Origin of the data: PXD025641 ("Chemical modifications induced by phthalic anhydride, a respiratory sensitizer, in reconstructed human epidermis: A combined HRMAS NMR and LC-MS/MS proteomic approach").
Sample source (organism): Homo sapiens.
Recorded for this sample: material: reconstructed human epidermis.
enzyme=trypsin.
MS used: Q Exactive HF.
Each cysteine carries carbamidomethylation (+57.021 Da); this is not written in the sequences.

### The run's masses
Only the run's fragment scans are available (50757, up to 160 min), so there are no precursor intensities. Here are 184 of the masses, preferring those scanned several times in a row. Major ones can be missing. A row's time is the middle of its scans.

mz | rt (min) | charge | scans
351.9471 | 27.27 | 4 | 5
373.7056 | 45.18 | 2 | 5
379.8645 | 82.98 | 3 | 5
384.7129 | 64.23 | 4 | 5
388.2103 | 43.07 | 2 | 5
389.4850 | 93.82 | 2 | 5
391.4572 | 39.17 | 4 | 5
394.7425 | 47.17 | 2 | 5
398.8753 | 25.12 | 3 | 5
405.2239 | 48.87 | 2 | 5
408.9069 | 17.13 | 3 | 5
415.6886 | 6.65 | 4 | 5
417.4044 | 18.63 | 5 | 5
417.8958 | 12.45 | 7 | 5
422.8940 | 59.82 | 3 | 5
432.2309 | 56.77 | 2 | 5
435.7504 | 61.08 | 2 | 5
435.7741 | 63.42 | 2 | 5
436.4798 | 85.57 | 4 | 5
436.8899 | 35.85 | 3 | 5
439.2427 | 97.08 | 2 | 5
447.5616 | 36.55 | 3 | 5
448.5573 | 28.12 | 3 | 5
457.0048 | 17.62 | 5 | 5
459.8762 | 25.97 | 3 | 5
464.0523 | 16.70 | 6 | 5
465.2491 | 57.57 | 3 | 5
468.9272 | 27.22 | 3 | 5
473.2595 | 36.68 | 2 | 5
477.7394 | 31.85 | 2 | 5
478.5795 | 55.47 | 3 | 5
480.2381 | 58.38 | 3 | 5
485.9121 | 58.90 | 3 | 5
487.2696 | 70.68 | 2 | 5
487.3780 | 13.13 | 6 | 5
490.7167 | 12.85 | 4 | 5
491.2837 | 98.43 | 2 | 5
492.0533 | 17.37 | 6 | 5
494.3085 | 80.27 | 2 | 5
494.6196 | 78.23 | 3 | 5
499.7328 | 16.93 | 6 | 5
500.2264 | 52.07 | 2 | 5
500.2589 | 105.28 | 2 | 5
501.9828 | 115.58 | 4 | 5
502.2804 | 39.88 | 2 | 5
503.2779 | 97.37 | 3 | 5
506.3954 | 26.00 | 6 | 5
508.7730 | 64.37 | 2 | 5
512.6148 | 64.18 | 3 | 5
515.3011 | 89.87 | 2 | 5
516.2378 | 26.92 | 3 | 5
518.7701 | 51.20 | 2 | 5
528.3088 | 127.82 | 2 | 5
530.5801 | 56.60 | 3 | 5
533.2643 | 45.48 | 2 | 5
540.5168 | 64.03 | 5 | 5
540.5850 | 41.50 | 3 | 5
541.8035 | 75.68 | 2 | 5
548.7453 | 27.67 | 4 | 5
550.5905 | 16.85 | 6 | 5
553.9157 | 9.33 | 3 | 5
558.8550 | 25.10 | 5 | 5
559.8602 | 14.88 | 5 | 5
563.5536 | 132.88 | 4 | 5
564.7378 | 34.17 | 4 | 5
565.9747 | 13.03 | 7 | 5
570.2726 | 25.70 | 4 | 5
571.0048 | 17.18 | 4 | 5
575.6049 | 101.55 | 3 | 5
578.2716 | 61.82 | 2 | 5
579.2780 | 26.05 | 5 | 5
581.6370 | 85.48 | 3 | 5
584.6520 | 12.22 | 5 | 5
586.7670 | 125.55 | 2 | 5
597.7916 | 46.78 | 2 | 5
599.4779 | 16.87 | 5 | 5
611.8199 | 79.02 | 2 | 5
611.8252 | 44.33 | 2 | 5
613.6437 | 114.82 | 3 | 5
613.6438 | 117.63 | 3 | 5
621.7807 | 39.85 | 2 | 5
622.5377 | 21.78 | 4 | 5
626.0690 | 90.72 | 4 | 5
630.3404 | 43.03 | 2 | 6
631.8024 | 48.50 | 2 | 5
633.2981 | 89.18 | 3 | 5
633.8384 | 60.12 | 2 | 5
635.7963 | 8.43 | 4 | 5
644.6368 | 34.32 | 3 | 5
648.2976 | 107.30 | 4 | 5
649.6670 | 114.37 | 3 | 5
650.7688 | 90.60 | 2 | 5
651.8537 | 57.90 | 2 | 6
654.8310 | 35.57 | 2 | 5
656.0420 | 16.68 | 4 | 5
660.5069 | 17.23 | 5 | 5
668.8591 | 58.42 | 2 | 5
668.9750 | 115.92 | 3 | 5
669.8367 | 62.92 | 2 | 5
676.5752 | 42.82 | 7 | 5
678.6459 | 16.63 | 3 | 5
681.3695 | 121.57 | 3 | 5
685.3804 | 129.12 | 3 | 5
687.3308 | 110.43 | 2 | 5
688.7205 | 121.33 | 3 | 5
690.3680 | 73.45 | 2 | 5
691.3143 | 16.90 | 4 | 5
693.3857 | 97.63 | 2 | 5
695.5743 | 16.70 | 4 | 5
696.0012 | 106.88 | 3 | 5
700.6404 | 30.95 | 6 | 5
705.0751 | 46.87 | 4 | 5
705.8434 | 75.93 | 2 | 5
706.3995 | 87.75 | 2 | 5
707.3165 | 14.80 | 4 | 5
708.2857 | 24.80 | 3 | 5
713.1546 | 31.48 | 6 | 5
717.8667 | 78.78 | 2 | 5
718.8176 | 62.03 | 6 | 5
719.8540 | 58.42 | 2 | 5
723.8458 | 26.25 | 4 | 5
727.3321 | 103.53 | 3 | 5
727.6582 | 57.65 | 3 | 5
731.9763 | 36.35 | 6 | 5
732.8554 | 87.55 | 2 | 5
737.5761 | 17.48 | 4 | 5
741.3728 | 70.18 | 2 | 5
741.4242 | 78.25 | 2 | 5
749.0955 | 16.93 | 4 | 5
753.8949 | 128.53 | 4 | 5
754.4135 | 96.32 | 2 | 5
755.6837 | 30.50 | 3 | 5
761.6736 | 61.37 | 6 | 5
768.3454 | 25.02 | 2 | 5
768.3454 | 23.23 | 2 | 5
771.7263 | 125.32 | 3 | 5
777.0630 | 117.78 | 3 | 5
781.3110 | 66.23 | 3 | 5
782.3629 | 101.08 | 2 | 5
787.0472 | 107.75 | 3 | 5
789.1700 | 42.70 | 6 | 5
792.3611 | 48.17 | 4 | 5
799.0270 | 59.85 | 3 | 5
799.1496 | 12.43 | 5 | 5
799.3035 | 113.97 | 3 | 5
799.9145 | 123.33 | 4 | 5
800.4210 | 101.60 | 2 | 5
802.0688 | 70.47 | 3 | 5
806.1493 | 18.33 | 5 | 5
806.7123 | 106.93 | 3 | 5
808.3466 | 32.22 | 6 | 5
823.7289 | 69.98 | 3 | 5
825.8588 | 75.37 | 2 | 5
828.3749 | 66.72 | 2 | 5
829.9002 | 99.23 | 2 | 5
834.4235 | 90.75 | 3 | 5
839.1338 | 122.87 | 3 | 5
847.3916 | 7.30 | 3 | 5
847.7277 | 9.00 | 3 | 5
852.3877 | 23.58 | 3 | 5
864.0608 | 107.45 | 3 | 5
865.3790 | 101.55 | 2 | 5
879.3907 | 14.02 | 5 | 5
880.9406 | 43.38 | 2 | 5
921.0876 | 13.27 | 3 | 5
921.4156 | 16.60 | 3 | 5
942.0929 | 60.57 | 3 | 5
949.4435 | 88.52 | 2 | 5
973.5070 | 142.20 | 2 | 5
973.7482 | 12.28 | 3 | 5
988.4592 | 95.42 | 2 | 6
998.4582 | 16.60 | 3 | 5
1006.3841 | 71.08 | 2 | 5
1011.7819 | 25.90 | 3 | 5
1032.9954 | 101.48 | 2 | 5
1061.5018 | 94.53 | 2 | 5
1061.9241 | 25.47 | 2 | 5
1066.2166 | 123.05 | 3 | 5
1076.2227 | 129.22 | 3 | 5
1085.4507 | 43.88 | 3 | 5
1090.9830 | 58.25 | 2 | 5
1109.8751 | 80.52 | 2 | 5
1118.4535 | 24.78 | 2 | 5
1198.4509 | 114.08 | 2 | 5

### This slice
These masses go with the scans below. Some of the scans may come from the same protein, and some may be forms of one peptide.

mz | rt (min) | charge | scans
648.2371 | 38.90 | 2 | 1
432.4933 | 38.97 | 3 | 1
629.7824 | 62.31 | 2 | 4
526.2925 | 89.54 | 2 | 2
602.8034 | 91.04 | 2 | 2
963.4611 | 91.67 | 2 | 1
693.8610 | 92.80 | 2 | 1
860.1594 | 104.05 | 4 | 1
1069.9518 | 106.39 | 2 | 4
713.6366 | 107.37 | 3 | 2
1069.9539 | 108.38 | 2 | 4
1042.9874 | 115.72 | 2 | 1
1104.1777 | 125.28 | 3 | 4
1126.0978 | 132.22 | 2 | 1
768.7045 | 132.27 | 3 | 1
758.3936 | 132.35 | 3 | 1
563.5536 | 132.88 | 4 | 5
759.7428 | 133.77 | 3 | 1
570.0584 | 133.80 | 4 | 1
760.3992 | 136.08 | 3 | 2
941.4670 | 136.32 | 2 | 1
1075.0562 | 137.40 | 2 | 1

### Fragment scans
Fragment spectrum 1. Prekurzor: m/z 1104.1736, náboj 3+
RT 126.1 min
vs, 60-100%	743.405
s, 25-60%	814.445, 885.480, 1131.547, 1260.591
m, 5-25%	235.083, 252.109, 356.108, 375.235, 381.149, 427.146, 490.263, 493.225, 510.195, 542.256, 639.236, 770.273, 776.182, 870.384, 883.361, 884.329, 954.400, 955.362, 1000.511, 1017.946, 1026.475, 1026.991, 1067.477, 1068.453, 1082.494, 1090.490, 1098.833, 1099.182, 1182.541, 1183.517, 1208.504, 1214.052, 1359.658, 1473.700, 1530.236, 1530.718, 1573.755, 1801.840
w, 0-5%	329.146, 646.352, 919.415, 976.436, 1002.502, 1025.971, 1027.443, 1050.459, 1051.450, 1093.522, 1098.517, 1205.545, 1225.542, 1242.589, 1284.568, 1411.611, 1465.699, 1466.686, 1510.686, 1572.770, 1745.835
Peak annotations:
mz,ion
375.235,y3
490.263,y4
646.352,y6
743.405,y7
814.445,y8
885.480,y9
1000.511,y10
1131.547,y11
1260.591,y12
1359.658,y13
1473.700,y14
1572.770,y15
1801.840,y18
1465.699,y28++
252.109,b2
381.149,b3
510.195,b4
639.236,b5
770.273,b6
884.329,b7
955.362,b8
1068.453,b9
1225.542,b10
919.415,b17++
976.436,b18++
1025.971,b19++
1090.490,b20++
1284.568,b24++
1242.589,y12-H2O
235.083,b2-NH3
1208.504,b10-NH3
1098.517,precursor-NH3+++
329.146,int DVN
1026.475,b19++ isotope
Leading candidate: NHEEEMNALR(+0.98)GQVGGDVNVEMDAAPGVDLSR
P(correct): 0.90

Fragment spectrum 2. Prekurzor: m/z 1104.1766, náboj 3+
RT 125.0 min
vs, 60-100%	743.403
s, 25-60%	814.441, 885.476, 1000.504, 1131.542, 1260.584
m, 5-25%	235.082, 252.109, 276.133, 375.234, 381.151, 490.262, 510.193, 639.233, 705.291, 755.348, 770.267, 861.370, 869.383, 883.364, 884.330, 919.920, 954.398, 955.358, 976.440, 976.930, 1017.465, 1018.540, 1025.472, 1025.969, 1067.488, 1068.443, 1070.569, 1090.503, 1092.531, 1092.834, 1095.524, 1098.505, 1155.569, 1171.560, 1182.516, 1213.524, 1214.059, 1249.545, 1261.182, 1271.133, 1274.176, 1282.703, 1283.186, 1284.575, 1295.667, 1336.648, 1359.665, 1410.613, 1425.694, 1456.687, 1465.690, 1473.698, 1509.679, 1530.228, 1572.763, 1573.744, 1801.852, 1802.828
The same precursor as scan 1. A modification may sit on another residue here, which would move the fragments between the two sites. Shared peaks include scan 1's y10, y11, y12, y13, y14, y15, y18 and y28++.
Peak annotations:
mz,ion
375.234,y3
490.262,y4
743.403,y7
814.441,y8
885.476,y9
1000.504,y10
1131.542,y11
1260.584,y12
1359.665,y13
1473.698,y14
1572.763,y15
1801.852,y18
1271.133,y25++
1336.648,y26++
1465.690,y28++
1530.228,y29++
252.109,b2
381.151,b3
510.193,b4
639.233,b5
770.267,b6
884.330,b7
955.358,b8
1068.443,b9
1410.613,b12
1509.679,b13
755.348,b13++
976.440,b18++
1025.969,b19++
1090.503,b20++
1213.524,b22++
1284.575,b24++
1456.687,y14-NH3
235.082,b2-NH3
861.370,b16-NH3++
1017.465,b19-NH3++
1098.505,precursor-NH3+++
Leading candidate: NHEEEMNALRGQ(+0.98)VGGDVNVEMDAAPGVDLSR
P(correct): 0.65
Close rivals: NHEEEMNALR(+0.98)GQVGGDVNVEMDAAPGVDLSR, 0.10
Same sequence; the site is what is uncertain.

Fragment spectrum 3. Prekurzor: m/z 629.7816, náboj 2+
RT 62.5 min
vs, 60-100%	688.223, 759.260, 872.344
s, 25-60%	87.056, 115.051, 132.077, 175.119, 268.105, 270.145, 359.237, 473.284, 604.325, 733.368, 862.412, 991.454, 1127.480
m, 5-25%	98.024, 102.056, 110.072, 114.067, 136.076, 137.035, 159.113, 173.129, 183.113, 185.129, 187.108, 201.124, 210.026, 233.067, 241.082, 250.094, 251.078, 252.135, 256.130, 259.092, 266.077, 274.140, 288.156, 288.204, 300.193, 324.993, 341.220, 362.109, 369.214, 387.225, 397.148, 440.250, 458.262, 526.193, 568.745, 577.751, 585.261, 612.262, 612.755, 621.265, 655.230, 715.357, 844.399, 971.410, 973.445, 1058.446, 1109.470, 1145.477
Peak annotations:
mz,ion
175.119,y1
288.204,y2
359.237,y3
473.284,y4
604.325,y5
733.368,y6
862.412,y7
991.454,y8
268.105,b2
397.148,b3
526.193,b4
655.230,b5
715.357,y6-H2O
844.399,y7-H2O
973.445,y8-H2O
1127.480,y9-NH3
250.094,b2-H2O
251.078,b2-NH3
87.056,a1
621.265,precursor-NH3++
102.056,immonium E
110.072,immonium H
Leading candidate: NH(+15.99)EEEMNALR
P(correct): 0.75

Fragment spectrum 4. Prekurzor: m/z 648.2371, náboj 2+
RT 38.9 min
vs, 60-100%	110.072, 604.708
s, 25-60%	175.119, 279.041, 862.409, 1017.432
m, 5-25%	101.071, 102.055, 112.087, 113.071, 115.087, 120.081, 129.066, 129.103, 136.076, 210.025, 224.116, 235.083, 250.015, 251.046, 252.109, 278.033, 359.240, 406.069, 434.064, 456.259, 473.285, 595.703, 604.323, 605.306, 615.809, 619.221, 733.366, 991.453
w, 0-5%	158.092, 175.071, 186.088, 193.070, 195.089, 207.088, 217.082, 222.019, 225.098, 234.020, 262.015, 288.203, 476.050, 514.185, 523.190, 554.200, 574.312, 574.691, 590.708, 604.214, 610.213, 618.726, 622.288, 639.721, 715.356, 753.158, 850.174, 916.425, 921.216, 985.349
Peak annotations:
mz,ion
175.119,y1
288.203,y2
359.240,y3
473.285,y4
604.323,y5
733.366,y6
862.409,y7
252.109,b2
434.064,b3
158.092,y1-NH3
456.259,y4-NH3
715.356,y6-H2O
235.083,b2-NH3
224.116,a2
406.069,a3
639.721,precursor-NH3++
102.055,immonium E
110.072,immonium H
112.087,immonium R-NH3
Leading candidate: NHEEEMNALR plus an iron(III) ion in place of three protons (+52.911 Da), site not determined
P(correct): 0.90

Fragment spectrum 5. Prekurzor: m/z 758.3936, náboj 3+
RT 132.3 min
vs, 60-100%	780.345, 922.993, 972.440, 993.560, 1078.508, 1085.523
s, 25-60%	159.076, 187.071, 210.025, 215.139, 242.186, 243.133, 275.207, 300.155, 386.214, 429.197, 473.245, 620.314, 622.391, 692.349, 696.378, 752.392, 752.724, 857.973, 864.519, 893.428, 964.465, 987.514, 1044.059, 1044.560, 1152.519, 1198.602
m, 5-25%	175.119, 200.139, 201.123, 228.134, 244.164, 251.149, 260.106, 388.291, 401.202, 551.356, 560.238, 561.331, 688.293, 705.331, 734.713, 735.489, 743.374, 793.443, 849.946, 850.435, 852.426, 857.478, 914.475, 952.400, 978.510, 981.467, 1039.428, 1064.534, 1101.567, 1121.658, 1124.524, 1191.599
Peak annotations:
mz,ion
275.207,y2
388.291,y3
551.356,y4
622.391,y5
864.519,y7
993.560,y8
1121.658,y9
561.331,y9++
793.443,y13++
857.478,y14++
922.993,y15++
987.514,y16++
1044.059,y17++
1101.567,y18++
734.713,y18+++
187.071,b2
300.155,b3
429.197,b4
560.238,b5
688.293,b6
952.400,b8
1039.428,b9
1152.519,b10
705.331,b12++
914.475,y15-NH3++
978.510,y16-H2O++
159.076,a2
401.202,a4
1124.524,a10
752.392,precursor-H2O+++
752.724,precursor-NH3+++
201.123,int SL
215.139,int LE-CO
242.186,int LK
243.133,int LE
260.106,int MQ
857.973,y14++ isotope
1044.560,y17++ isotope
Leading candidate: ADLEMQIESLKEELAYLKK with a sodium ion in place of a proton (+21.982 Da); the site is not settled
P(correct): 0.90

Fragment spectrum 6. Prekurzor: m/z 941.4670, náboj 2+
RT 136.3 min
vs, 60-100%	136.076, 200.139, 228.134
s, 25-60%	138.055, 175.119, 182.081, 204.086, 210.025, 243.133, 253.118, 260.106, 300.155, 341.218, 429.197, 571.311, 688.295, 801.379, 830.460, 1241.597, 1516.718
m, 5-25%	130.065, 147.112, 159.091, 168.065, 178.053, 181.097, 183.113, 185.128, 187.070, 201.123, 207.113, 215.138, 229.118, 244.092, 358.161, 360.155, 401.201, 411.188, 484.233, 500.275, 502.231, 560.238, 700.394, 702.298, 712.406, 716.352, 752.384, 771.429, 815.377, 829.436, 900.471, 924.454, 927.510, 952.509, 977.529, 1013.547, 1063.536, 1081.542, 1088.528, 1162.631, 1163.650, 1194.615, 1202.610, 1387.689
Relative to scan 5, the neutral mass is about 391.24 Da lighter. Recurring here: that scan's b2, b3, b4, b5 and b6.
Peak annotations:
mz,ion
182.081,y1
253.118,y2
752.384,y6
1081.542,y9
1194.615,y10
187.070,b2
300.155,b3
429.197,b4
560.238,b5
688.295,b6
801.379,b7
1516.718,b13
1063.536,y9-H2O
411.188,b4-H2O
1241.597,b11-NH3
401.201,a4
358.161,int DLE
502.231,int LEMQ
136.076,immonium Y
Leading candidate: ADLEMQIESLKEELAY
P(correct): 0.90

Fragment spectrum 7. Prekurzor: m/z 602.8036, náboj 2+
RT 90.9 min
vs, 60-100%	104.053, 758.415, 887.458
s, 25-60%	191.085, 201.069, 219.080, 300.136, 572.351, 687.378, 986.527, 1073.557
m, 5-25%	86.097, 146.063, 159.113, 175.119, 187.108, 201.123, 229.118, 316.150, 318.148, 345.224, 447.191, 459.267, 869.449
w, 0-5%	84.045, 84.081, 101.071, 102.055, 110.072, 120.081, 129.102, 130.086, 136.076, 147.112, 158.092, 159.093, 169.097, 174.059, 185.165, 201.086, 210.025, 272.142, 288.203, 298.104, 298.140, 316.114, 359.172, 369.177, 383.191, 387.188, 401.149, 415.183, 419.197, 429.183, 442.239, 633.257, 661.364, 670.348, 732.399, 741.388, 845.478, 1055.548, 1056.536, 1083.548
Peak annotations:
mz,ion
175.119,y1
288.203,y2
345.224,y3
459.267,y4
572.351,y5
687.378,y6
758.415,y7
887.458,y8
986.527,y9
1073.557,y10
219.080,b2
318.148,b3
447.191,b4
633.257,b6
158.092,y1-NH3
442.239,y4-NH3
670.348,y6-NH3
741.388,y7-NH3
869.449,y8-H2O
1055.548,y10-H2O
1056.536,y10-NH3
201.069,b2-H2O
300.136,b3-H2O
429.183,b4-H2O
191.085,a2
419.197,a4
159.113,int SV-CO
169.097,int SV-H2O
187.108,int SV
201.086,int EA
201.123,int VE-CO
229.118,int VE
298.104,int EAD-H2O
298.140,int SVE-H2O
316.114,int EAD
316.150,int SVE
387.188,int SVEA
415.183,int VEAD
84.045,immonium E-H2O
86.097,immonium L/I
102.055,immonium E
104.053,immonium M
Leading candidate: MSVEADINGLR
P(correct): 0.99

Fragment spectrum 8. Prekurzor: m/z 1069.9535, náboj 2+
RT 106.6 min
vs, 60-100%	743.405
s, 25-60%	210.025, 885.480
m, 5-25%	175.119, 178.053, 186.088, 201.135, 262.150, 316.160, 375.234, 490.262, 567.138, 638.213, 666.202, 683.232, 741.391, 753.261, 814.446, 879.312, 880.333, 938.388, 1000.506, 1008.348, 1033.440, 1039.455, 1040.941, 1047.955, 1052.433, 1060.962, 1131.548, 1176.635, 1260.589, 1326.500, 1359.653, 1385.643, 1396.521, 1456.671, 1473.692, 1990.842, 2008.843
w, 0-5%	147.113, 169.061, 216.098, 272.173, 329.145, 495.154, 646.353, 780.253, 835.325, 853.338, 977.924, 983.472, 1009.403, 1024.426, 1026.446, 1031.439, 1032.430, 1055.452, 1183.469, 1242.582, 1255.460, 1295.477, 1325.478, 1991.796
Against scan 1, this peptide measures about 1171.61 Da lighter. Shared peaks include scan 1's y7, y8, y9, y10, y11, y12, y13 and y14.
Peak annotations:
mz,ion
175.119,y1
262.150,y2
375.234,y3
490.262,y4
646.353,y6
743.405,y7
814.446,y8
885.480,y9
1000.506,y10
1131.548,y11
1260.589,y12
1359.653,y13
1473.692,y14
186.088,b2
567.138,b6
666.202,b7
780.253,b8
879.312,b9
1008.348,b10
1325.478,b13
983.472,y10-NH3
1242.582,y12-H2O
1456.671,y14-NH3
1032.430,y20-H2O++
169.061,b2-NH3
638.213,a7
Leading candidate: GQVGGDVNVEMDAAPGVDLSR + an iron(III) ion in place of three protons (+52.911 Da) (site open)
P(correct): 0.90

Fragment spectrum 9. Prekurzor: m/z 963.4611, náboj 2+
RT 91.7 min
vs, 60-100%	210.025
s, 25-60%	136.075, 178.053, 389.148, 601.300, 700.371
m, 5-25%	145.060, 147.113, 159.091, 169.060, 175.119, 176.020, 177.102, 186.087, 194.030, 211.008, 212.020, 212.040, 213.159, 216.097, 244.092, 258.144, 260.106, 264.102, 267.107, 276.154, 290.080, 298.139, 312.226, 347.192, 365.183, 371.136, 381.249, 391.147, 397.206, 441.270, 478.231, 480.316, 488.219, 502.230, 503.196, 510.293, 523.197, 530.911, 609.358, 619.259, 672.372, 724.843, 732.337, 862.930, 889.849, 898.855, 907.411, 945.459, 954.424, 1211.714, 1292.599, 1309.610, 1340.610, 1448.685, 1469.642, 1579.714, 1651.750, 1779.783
Peak annotations:
mz,ion
147.113,y1
276.154,y2
347.192,y3
478.231,y4
601.300,b5
1292.599,b10
1448.685,b11
724.843,b11++
1579.714,b12
1779.783,b14
258.144,y2-H2O
488.219,int LNEM
136.075,immonium Y
Leading candidate: ILNEMRDQYEK(+27.99)MAEK
P(correct): 0.40

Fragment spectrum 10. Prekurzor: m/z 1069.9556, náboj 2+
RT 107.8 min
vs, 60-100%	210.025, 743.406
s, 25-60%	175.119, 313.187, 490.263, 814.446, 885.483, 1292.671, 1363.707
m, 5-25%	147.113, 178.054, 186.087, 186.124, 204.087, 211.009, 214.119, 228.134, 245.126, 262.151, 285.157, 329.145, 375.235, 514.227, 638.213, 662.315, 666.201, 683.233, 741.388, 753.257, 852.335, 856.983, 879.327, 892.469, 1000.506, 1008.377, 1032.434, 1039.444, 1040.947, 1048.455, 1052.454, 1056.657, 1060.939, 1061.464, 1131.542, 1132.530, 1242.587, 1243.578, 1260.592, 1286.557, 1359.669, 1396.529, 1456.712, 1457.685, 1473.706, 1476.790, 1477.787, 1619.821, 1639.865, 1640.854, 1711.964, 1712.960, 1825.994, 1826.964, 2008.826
Same precursor as scan 8. The peaks in common include scan 8's y7, y8, y9, y10, y11, y12, y13 and y14.
Peak annotations:
mz,ion
175.119,y1
262.151,y2
375.235,y3
490.263,y4
743.406,y7
814.446,y8
885.483,y9
1000.506,y10
1131.542,y11
1260.592,y12
1359.669,y13
1473.706,y14
186.087,b2
285.157,b3
666.201,b7
879.327,b9
245.126,y2-NH3
1242.587,y12-H2O
1243.578,y12-NH3
1032.434,y20-H2O++
638.213,a7
1060.939,precursor-H2O++
186.124,int VN-CO
214.119,int VN
228.134,int QV
313.187,int VNV
Leading candidate: GQVGGDVNVEMDAAPGVDLSR with an iron(III) ion in place of three protons (+52.911 Da) (unlocalised)
P(correct): 0.90

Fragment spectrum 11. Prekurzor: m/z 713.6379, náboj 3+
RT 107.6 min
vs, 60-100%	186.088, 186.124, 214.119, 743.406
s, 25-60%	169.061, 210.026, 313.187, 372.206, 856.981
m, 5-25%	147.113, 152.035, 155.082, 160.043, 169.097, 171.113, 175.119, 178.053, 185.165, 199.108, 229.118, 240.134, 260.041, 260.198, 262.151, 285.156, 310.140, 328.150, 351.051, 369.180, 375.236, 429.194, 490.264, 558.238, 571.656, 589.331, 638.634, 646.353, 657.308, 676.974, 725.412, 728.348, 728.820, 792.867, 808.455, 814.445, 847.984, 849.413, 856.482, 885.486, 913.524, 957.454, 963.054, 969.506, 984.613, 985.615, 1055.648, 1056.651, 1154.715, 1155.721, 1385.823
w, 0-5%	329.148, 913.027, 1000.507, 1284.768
Same neutral mass as scan 8, in a different charge state. The peaks in common include that scan's y2, y3, y4, y6, y7, y8, y9 and y10.
Peak annotations:
mz,ion
175.119,y1
262.151,y2
375.236,y3
490.264,y4
589.331,y5
646.353,y6
743.406,y7
372.206,y7++
814.445,y8
885.486,y9
1000.507,y10
186.088,b2
285.156,b3
728.348,y14-H2O++
169.061,b2-NH3
214.119,int VGG
240.134,int AAP
313.187,int VNV
369.180,int PGVD
Leading candidate: GQVGGDVNVEMDAAPGVDLSR plus an iron(III) ion in place of three protons (+52.911 Da), site not determined
P(correct): 0.90

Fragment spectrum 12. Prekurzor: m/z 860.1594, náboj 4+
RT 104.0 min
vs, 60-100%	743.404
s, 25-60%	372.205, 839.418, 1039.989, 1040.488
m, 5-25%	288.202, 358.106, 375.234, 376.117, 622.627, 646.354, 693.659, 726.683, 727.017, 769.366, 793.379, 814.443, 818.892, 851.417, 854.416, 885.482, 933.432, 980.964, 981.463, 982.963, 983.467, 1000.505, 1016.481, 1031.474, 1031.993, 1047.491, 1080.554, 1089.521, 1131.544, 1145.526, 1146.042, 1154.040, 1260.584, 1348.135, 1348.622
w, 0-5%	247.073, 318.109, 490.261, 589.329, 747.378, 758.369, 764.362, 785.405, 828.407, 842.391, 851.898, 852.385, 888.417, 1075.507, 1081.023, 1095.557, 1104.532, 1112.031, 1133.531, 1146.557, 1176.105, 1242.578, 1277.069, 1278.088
Compared with scan 1, this peptide measures about 127.11 Da heavier. Shared peaks include scan 1's y4, y6, y7, y8, y9, y10, y11 and y12. Moved by the same mass, divided by the ion's charge: that scan's b17++ to 982.963 (b18++ here), b18++ to 1039.989 (b19++ here), b19++ to 1089.521 (b20++ here), b20++ to 1154.040 (b21++ here).
Peak annotations:
mz,ion
375.234,y3
490.261,y4
589.329,y5
646.354,y6
743.404,y7
372.205,y7++
814.443,y8
885.482,y9
1000.505,y10
1131.544,y11
1260.584,y12
769.366,b13++
818.892,b14++
933.432,b17++
622.627,b17+++
982.963,b18++
1039.989,b19++
693.659,b19+++
1089.521,b20++
726.683,b20+++
1154.040,b21++
1277.069,b23++
983.467,b28+++
1242.578,y12-H2O
1031.474,b19-NH3++
1145.526,b21-NH3++
247.073,int MD
318.109,int MDA
358.106,int EMD-H2O
376.117,int EMD
727.017,b20+++ isotope
1040.488,b19++ isotope
Leading candidate: KNHEEEMNALRGQVGGDVNVEMDAAPGVDLSR
P(correct): 0.90

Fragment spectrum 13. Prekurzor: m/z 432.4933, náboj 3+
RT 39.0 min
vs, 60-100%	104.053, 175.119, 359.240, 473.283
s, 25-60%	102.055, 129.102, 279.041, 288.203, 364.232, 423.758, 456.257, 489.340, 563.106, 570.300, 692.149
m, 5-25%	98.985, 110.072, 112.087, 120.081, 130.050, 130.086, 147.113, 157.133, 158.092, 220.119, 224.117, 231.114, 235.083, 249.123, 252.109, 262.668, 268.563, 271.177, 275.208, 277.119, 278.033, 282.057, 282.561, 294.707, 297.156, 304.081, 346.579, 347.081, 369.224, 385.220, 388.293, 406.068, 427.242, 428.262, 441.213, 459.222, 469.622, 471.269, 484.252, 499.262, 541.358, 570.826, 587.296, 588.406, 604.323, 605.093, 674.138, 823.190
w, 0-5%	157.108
Same neutral mass as scan 4, in a different charge state and at about the same time. A modification may sit on another residue here, which would move the fragments between the two sites. The peaks in common include scan 4's b2, y1, y2, y3, y4 and y5.
Peak annotations:
mz,ion
175.119,y1
288.203,y2
359.240,y3
473.283,y4
604.323,y5
252.109,b2
563.106,b4
282.057,b4++
692.149,b5
346.579,b5++
823.190,b6
157.108,y1-H2O
158.092,y1-NH3
271.177,y2-NH3
456.257,y4-NH3
587.296,y5-NH3
235.083,b2-NH3
674.138,b5-H2O
224.117,a2
102.055,immonium E
104.053,immonium M
110.072,immonium H
112.087,immonium R-NH3
Leading candidate: NHEEEMNALR plus an iron(III) ion in place of three protons (+52.911 Da), site not determined
P(correct): 0.90

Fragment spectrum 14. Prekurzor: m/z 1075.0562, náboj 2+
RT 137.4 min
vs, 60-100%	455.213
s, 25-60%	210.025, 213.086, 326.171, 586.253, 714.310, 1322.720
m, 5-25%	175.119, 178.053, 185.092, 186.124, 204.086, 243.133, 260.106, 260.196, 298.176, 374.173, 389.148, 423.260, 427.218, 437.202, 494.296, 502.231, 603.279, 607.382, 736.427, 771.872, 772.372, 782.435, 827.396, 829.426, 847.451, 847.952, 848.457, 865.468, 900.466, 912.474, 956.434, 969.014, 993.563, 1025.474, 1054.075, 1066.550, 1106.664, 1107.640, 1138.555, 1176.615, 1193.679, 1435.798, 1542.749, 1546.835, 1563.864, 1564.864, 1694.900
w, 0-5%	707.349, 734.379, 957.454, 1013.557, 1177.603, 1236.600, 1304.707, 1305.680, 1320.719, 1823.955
Peak annotations:
mz,ion
260.196,y2
423.260,y3
494.296,y4
607.382,y5
736.427,y6
865.468,y7
993.563,y8
1193.679,y10
1322.720,y11
1435.798,y12
1563.864,y13
782.435,y13++
1694.900,y14
847.952,y14++
1823.955,y15
912.474,y15++
969.014,y16++
213.086,b2
326.171,b3
455.213,b4
586.253,b5
714.310,b6
827.396,b7
956.434,b8
707.349,b12++
1542.749,b13
771.872,b13++
847.451,y7-H2O
1304.707,y11-H2O
1305.680,y11-NH3
1546.835,y13-NH3
437.202,b4-H2O
1138.555,b10-H2O
185.092,a2
298.176,a3
427.218,a4
1066.550,precursor-NH3++
243.133,int LE
260.106,int MQ
374.173,int LEM
389.148,int EMQ
502.231,int LEMQ
772.372,b13++ isotope
848.457,y14++ isotope
1564.864,y13 isotope
Leading candidate: (+26.02)-ADLEMQIESLKEELAYLK
P(correct): 0.90

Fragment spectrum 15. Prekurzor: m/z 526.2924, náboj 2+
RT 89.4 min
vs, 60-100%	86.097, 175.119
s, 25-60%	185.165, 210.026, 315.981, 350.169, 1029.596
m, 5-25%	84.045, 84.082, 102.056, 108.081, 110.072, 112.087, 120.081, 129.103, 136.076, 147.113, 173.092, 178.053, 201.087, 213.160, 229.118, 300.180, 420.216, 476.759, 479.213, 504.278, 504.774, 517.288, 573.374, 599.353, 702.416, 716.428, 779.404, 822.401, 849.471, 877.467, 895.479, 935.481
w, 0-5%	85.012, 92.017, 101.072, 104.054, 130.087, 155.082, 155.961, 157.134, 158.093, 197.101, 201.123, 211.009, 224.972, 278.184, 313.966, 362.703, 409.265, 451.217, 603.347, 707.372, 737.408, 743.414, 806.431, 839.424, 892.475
Peak annotations:
mz,ion
175.119,y1
573.374,y5
702.416,y6
839.424,y7
420.216,y7++
476.759,y8++
213.160,b2
350.169,b3
479.213,b4
806.431,b7
877.467,b8
158.093,y1-NH3
278.184,y5-H2O++
822.401,y7-NH3
935.481,y8-NH3
185.165,a2
451.217,a4
849.471,a8
517.288,precursor-H2O++
84.045,immonium E-H2O
86.097,immonium L/I
102.056,immonium E
112.087,immonium R-NH3
Leading candidate: VLDELTLAR plus a sodium ion in place of a proton (+21.982 Da), site not determined
P(correct): 0.90

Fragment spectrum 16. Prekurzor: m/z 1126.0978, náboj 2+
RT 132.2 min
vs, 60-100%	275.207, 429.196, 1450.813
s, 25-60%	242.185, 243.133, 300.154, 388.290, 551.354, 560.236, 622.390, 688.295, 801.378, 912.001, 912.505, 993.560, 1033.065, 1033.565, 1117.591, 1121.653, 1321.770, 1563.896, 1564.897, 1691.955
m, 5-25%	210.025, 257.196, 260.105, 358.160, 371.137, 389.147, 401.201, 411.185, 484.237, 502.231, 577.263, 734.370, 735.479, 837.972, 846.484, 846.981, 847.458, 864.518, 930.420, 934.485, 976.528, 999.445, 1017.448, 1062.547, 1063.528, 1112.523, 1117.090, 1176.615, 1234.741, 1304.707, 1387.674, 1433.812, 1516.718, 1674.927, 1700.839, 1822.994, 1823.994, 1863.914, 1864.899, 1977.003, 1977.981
Compared with scan 5, this peptide measures about 21.98 Da lighter. Shared peaks include that scan's b6, y2, y3, y4, y5, y7, y8 and y9. Moved by the same mass, divided by the ion's charge: that scan's b8 to 930.420, b9 to 1017.448, y14++ to 846.484, y15++ to 912.001, y16++ to 976.528.
Peak annotations:
mz,ion
275.207,y2
388.290,y3
551.354,y4
622.390,y5
735.479,y6
864.518,y7
993.560,y8
1121.653,y9
1234.741,y10
1321.770,y11
1450.813,y12
1563.896,y13
1691.955,y14
846.484,y14++
1822.994,y15
912.001,y15++
976.528,y16++
1033.065,y17++
300.154,b3
429.196,b4
560.236,b5
688.295,b6
801.378,b7
930.420,b8
1017.448,b9
1387.674,b12
1516.718,b13
1700.839,b15
1863.914,b16
257.196,y2-H2O
1674.927,y14-NH3
837.972,y14-NH3++
411.185,b4-H2O
999.445,b9-H2O
1112.523,b10-H2O
401.201,a4
1117.090,precursor-H2O++
1117.591,precursor-NH3++
242.185,int LK
243.133,int LE
260.105,int MQ
358.160,int DLE
371.137,int EMQ-H2O
389.147,int EMQ
502.231,int LEMQ
846.981,y14++ isotope
912.505,y15++ isotope
1033.565,y17++ isotope
1564.897,y13 isotope
1823.994,y15 isotope
Leading candidate: ADLEMQIESLKEELAYLKK
P(correct): 0.99

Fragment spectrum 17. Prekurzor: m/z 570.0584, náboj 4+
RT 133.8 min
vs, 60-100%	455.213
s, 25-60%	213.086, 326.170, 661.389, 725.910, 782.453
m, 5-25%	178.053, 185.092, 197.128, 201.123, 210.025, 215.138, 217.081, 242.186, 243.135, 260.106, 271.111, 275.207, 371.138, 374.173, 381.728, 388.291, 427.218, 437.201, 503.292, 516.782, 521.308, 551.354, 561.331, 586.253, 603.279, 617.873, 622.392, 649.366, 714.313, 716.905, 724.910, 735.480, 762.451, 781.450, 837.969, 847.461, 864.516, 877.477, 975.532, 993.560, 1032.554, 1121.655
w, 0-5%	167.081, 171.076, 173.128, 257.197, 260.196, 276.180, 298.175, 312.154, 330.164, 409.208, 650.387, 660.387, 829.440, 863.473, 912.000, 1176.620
Against scan 16, the neutral mass is about 26.02 Da heavier. Recurring here: that scan's y3, y4, y5, y6, y7, y8, y9 and y15++. Shifted by that mass: that scan's b3 to 326.170, b4 to 455.213, b5 to 586.253, b6 to 714.313.
Peak annotations:
mz,ion
275.207,y2
388.291,y3
551.354,y4
276.180,y4++
622.392,y5
735.480,y6
864.516,y7
993.560,y8
1121.655,y9
561.331,y9++
617.873,y10++
661.389,y11++
725.910,y12++
782.453,y13++
912.000,y15++
213.086,b2
326.170,b3
455.213,b4
586.253,b5
714.313,b6
257.197,y2-H2O
716.905,y12-H2O++
837.969,y14-NH3++
437.201,b4-H2O
185.092,a2
298.175,a3
427.218,a4
173.128,int SL-CO
201.123,int SL
215.138,int LE-CO
217.081,int ES
242.186,int LK
243.135,int LE
260.106,int MQ
312.154,int IES-H2O
330.164,int IES
374.173,int LEM
Leading candidate: (+26.02)-ADLEMQIESLKEELAYLKK
P(correct): 0.90

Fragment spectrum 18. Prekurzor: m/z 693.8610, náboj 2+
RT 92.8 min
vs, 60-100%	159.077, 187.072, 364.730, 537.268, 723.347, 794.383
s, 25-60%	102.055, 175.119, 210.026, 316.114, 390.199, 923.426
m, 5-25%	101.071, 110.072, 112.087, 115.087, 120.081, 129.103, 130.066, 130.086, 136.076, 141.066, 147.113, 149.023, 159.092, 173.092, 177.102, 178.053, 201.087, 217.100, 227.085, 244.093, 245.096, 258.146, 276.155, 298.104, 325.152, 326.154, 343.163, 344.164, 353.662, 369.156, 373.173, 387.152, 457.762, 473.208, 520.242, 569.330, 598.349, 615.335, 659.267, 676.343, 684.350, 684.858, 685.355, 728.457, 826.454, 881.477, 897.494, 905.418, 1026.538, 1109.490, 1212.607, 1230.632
Peak annotations:
mz,ion
175.119,y1
728.457,y6
364.730,y6++
457.762,y8++
615.335,y11++
245.096,b2
344.164,b3
473.208,b4
659.267,b6
1212.607,b11
598.349,y5-NH3
826.454,y7-NH3
897.494,y8-NH3
1026.538,y9-NH3
227.085,b2-H2O
326.154,b3-H2O
217.100,a2
684.858,precursor-H2O++
685.355,precursor-NH3++
298.104,int EAD-H2O
316.114,int EAD
343.163,int DIN
102.055,immonium E
112.087,immonium R-NH3
Leading candidate: (+26.02)-MSVEADINGLRR
P(correct): 0.85

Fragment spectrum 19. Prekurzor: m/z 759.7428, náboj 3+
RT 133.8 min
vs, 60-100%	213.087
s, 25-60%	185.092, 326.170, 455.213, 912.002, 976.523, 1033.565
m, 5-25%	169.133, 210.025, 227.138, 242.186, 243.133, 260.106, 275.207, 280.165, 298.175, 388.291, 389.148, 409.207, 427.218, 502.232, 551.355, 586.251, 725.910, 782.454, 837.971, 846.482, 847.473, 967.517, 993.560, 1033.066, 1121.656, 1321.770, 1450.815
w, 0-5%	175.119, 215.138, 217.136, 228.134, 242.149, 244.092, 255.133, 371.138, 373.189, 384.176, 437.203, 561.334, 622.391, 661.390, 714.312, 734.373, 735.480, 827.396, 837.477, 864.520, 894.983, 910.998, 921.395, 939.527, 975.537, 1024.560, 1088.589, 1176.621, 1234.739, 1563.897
Same neutral mass as scan 17, at another charge and at about the same time. The peaks in common include scan 17's y7, y8, y9, y9++, y11++, y12++, y13++ and y15++.
Peak annotations:
mz,ion
275.207,y2
388.291,y3
551.355,y4
622.391,y5
735.480,y6
864.520,y7
993.560,y8
1121.656,y9
561.334,y9++
1234.739,y10
1321.770,y11
661.390,y11++
1450.815,y12
725.910,y12++
1563.897,y13
782.454,y13++
846.482,y14++
912.002,y15++
976.523,y16++
1033.066,y17++
213.087,b2
326.170,b3
455.213,b4
586.251,b5
714.312,b6
827.396,b7
837.477,y14-H2O++
837.971,y14-NH3++
967.517,y16-H2O++
1024.560,y17-NH3++
437.203,b4-H2O
185.092,a2
298.175,a3
427.218,a4
215.138,int LE-CO
242.149,int QI
242.186,int LK
243.133,int LE
260.106,int MQ
371.138,int EMQ-H2O
373.189,int MQI
389.148,int EMQ
502.232,int LEMQ
1033.565,y17++ isotope
Leading candidate: (+26.02)-ADLEMQIESLKEELAYLKK
P(correct): 0.85

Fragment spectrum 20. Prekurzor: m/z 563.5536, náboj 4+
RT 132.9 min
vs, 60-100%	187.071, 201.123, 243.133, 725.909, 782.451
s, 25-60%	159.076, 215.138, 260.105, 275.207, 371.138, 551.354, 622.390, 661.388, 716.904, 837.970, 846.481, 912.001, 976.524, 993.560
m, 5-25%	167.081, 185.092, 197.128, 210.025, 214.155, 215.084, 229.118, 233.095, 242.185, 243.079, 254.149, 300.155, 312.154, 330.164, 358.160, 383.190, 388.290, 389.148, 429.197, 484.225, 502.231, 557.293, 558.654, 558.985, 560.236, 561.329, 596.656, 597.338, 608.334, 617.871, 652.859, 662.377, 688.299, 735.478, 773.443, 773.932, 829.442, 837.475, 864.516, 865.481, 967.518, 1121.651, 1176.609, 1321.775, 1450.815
The same neutral mass as scan 16, in a different charge state. The peaks in common include that scan's y7, y8, y9, y11, y12, y14++, y15++ and y16++.
Peak annotations:
mz,ion
275.207,y2
388.290,y3
551.354,y4
622.390,y5
735.478,y6
864.516,y7
993.560,y8
1121.651,y9
561.329,y9++
617.871,y10++
1321.775,y11
661.388,y11++
1450.815,y12
725.909,y12++
782.451,y13++
846.481,y14++
912.001,y15++
608.334,y15+++
976.524,y16++
187.071,b2
300.155,b3
429.197,b4
560.236,b5
688.299,b6
716.904,y12-H2O++
773.443,y13-H2O++
773.932,y13-NH3++
837.475,y14-H2O++
837.970,y14-NH3++
967.518,y16-H2O++
159.076,a2
201.123,int SL
215.138,int LE-CO
229.118,int DL
242.185,int LK
243.133,int LE
260.105,int MQ
312.154,int IES-H2O
330.164,int IES
358.160,int DLE
371.138,int EMQ-H2O
389.148,int EMQ
502.231,int LEMQ
Leading candidate: ADLEMQIESLKEELAYLKK
P(correct): 0.99

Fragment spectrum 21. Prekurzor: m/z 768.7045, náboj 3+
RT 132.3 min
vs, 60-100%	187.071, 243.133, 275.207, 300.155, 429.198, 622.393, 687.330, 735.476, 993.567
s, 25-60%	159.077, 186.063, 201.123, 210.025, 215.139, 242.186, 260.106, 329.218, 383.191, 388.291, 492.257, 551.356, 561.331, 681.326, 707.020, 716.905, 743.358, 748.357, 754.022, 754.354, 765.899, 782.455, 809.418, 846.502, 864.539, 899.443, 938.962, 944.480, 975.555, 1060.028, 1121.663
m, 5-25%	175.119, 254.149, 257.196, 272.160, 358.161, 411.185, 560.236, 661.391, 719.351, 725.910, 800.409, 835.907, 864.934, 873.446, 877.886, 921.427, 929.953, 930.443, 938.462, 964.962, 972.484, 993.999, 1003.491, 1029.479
Peak annotations: no assignments
Leading candidate: not identified

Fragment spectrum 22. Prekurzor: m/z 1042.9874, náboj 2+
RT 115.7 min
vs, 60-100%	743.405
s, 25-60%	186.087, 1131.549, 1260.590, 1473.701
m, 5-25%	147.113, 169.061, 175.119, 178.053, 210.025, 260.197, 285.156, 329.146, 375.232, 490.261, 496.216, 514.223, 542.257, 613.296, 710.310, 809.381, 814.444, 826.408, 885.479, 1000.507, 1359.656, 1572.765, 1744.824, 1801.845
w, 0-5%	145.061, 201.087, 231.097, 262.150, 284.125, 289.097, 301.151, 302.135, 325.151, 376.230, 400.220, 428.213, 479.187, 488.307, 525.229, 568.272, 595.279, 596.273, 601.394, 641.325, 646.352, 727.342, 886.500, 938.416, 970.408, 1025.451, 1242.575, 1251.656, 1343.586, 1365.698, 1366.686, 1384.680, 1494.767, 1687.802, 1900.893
Peak annotations: no assignments
Leading candidate: unknown

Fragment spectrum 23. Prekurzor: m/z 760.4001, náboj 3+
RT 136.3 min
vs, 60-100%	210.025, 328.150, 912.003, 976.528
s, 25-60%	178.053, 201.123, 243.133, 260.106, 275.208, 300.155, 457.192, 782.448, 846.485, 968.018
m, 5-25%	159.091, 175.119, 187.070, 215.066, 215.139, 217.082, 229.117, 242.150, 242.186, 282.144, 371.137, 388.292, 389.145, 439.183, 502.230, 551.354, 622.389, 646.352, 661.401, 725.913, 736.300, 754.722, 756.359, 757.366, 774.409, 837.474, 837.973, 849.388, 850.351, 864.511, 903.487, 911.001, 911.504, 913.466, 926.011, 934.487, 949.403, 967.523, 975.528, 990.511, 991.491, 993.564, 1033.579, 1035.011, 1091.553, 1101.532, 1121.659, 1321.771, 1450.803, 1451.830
Relative to scan 20, the neutral mass is about 27.99 Da heavier. Shared peaks include scan 20's y9, y11, y12, y12++, y13++, y14++, y15++ and y16++. Shifted by that mass: scan 20's b2 to 215.066, b3 to 328.150, b4 to 457.192.
Peak annotations:
mz,ion
275.208,y2
388.292,y3
551.354,y4
622.389,y5
864.511,y7
993.564,y8
1121.659,y9
1321.771,y11
1450.803,y12
725.913,y12++
782.448,y13++
846.485,y14++
912.003,y15++
976.528,y16++
215.066,b2
328.150,b3
457.192,b4
837.474,y14-H2O++
837.973,y14-NH3++
903.487,y15-NH3++
967.523,y16-H2O++
968.018,y16-NH3++
439.183,b4-H2O
187.070,a2
300.155,a3
754.722,precursor-NH3+++
201.123,int SL
215.139,int LE-CO
217.082,int ES
229.117,int DL
242.150,int QI
242.186,int LK
243.133,int LE
260.106,int MQ
502.230,int LEMQ
Leading candidate: (+27.99)-ADLEMQIESLKEELAYLKK
P(correct): 0.80

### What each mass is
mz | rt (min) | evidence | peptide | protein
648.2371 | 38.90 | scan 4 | NHEEEMNALR plus an iron(III) ion in place of three protons (+52.911 Da), site not determined | KRT14 (or a close relative)
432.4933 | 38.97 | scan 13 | NHEEEMNALR + an iron(III) ion in place of three protons (+52.911 Da) (site open) | KRT14 (or a close relative)
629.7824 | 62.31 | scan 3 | NH(+15.99)EEEMNALR (uncertain) | KRT14 (or a close relative), if the peptide is right
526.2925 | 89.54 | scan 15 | VLDELTLAR plus a sodium ion in place of a proton (+21.982 Da), site not determined | KRT14 (or a close relative)
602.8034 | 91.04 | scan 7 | MSVEADINGLR | KRT14 (or a close relative)
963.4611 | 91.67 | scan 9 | ILNEMRDQYEK(+27.99)MAEK (only a guess) | KRT14 (or a close relative), if the peptide is right
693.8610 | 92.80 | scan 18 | (+26.02)-MSVEADINGLRR | KRT14 (or a close relative)
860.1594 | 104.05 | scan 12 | KNHEEEMNALRGQVGGDVNVEMDAAPGVDLSR | KRT14 (or a close relative)
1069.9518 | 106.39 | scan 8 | GQVGGDVNVEMDAAPGVDLSR with an iron(III) ion in place of three protons (+52.911 Da) (unlocalised) | KRT14 (or a close relative)
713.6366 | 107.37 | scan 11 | GQVGGDVNVEMDAAPGVDLSR with an iron(III) ion in place of three protons (+52.911 Da); the site is not settled | KRT14 (or a close relative)
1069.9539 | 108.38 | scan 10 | GQVGGDVNVEMDAAPGVDLSR plus an iron(III) ion in place of three protons (+52.911 Da), site not determined | KRT14 (or a close relative)
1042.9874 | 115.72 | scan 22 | not assigned | -
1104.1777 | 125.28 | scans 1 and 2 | NHEEEMNALR(+0.98)GQVGGDVNVEMDAAPGVDLSR | KRT14 (or a close relative)
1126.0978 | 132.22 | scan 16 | ADLEMQIESLKEELAYLKK | KRT14 (or a close relative)
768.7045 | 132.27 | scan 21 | not assigned | -
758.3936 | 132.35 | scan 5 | ADLEMQIESLKEELAYLKK + a sodium ion in place of a proton (+21.982 Da) (site open) | KRT14 (or a close relative)
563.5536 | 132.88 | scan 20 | ADLEMQIESLKEELAYLKK | KRT14 (or a close relative)
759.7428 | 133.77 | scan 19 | (+26.02)-ADLEMQIESLKEELAYLKK | KRT14 (or a close relative)
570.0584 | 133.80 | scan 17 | (+26.02)-ADLEMQIESLKEELAYLKK | KRT14 (or a close relative)
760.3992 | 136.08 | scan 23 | (+27.99)-ADLEMQIESLKEELAYLKK (uncertain) | KRT14 (or a close relative), if the peptide is right
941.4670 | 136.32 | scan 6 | ADLEMQIESLKEELAY | KRT14 (or a close relative)
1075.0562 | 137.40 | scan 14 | (+26.02)-ADLEMQIESLKEELAYLK | KRT14 (or a close relative)

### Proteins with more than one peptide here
- Scans 1, 4, 5, 6, 7, 8, 10, 11, 12, 13, 14, 15, 16, 17, 18, 19 and 20: 10 peptides of Keratin, type I cytoskeletal 14 (KRT14, P02533). These scans cover residues 212-282 of its 472 residues. 4 of the peptides could also come from a close relative. Scans 2, 3, 9 and 23 may belong here too.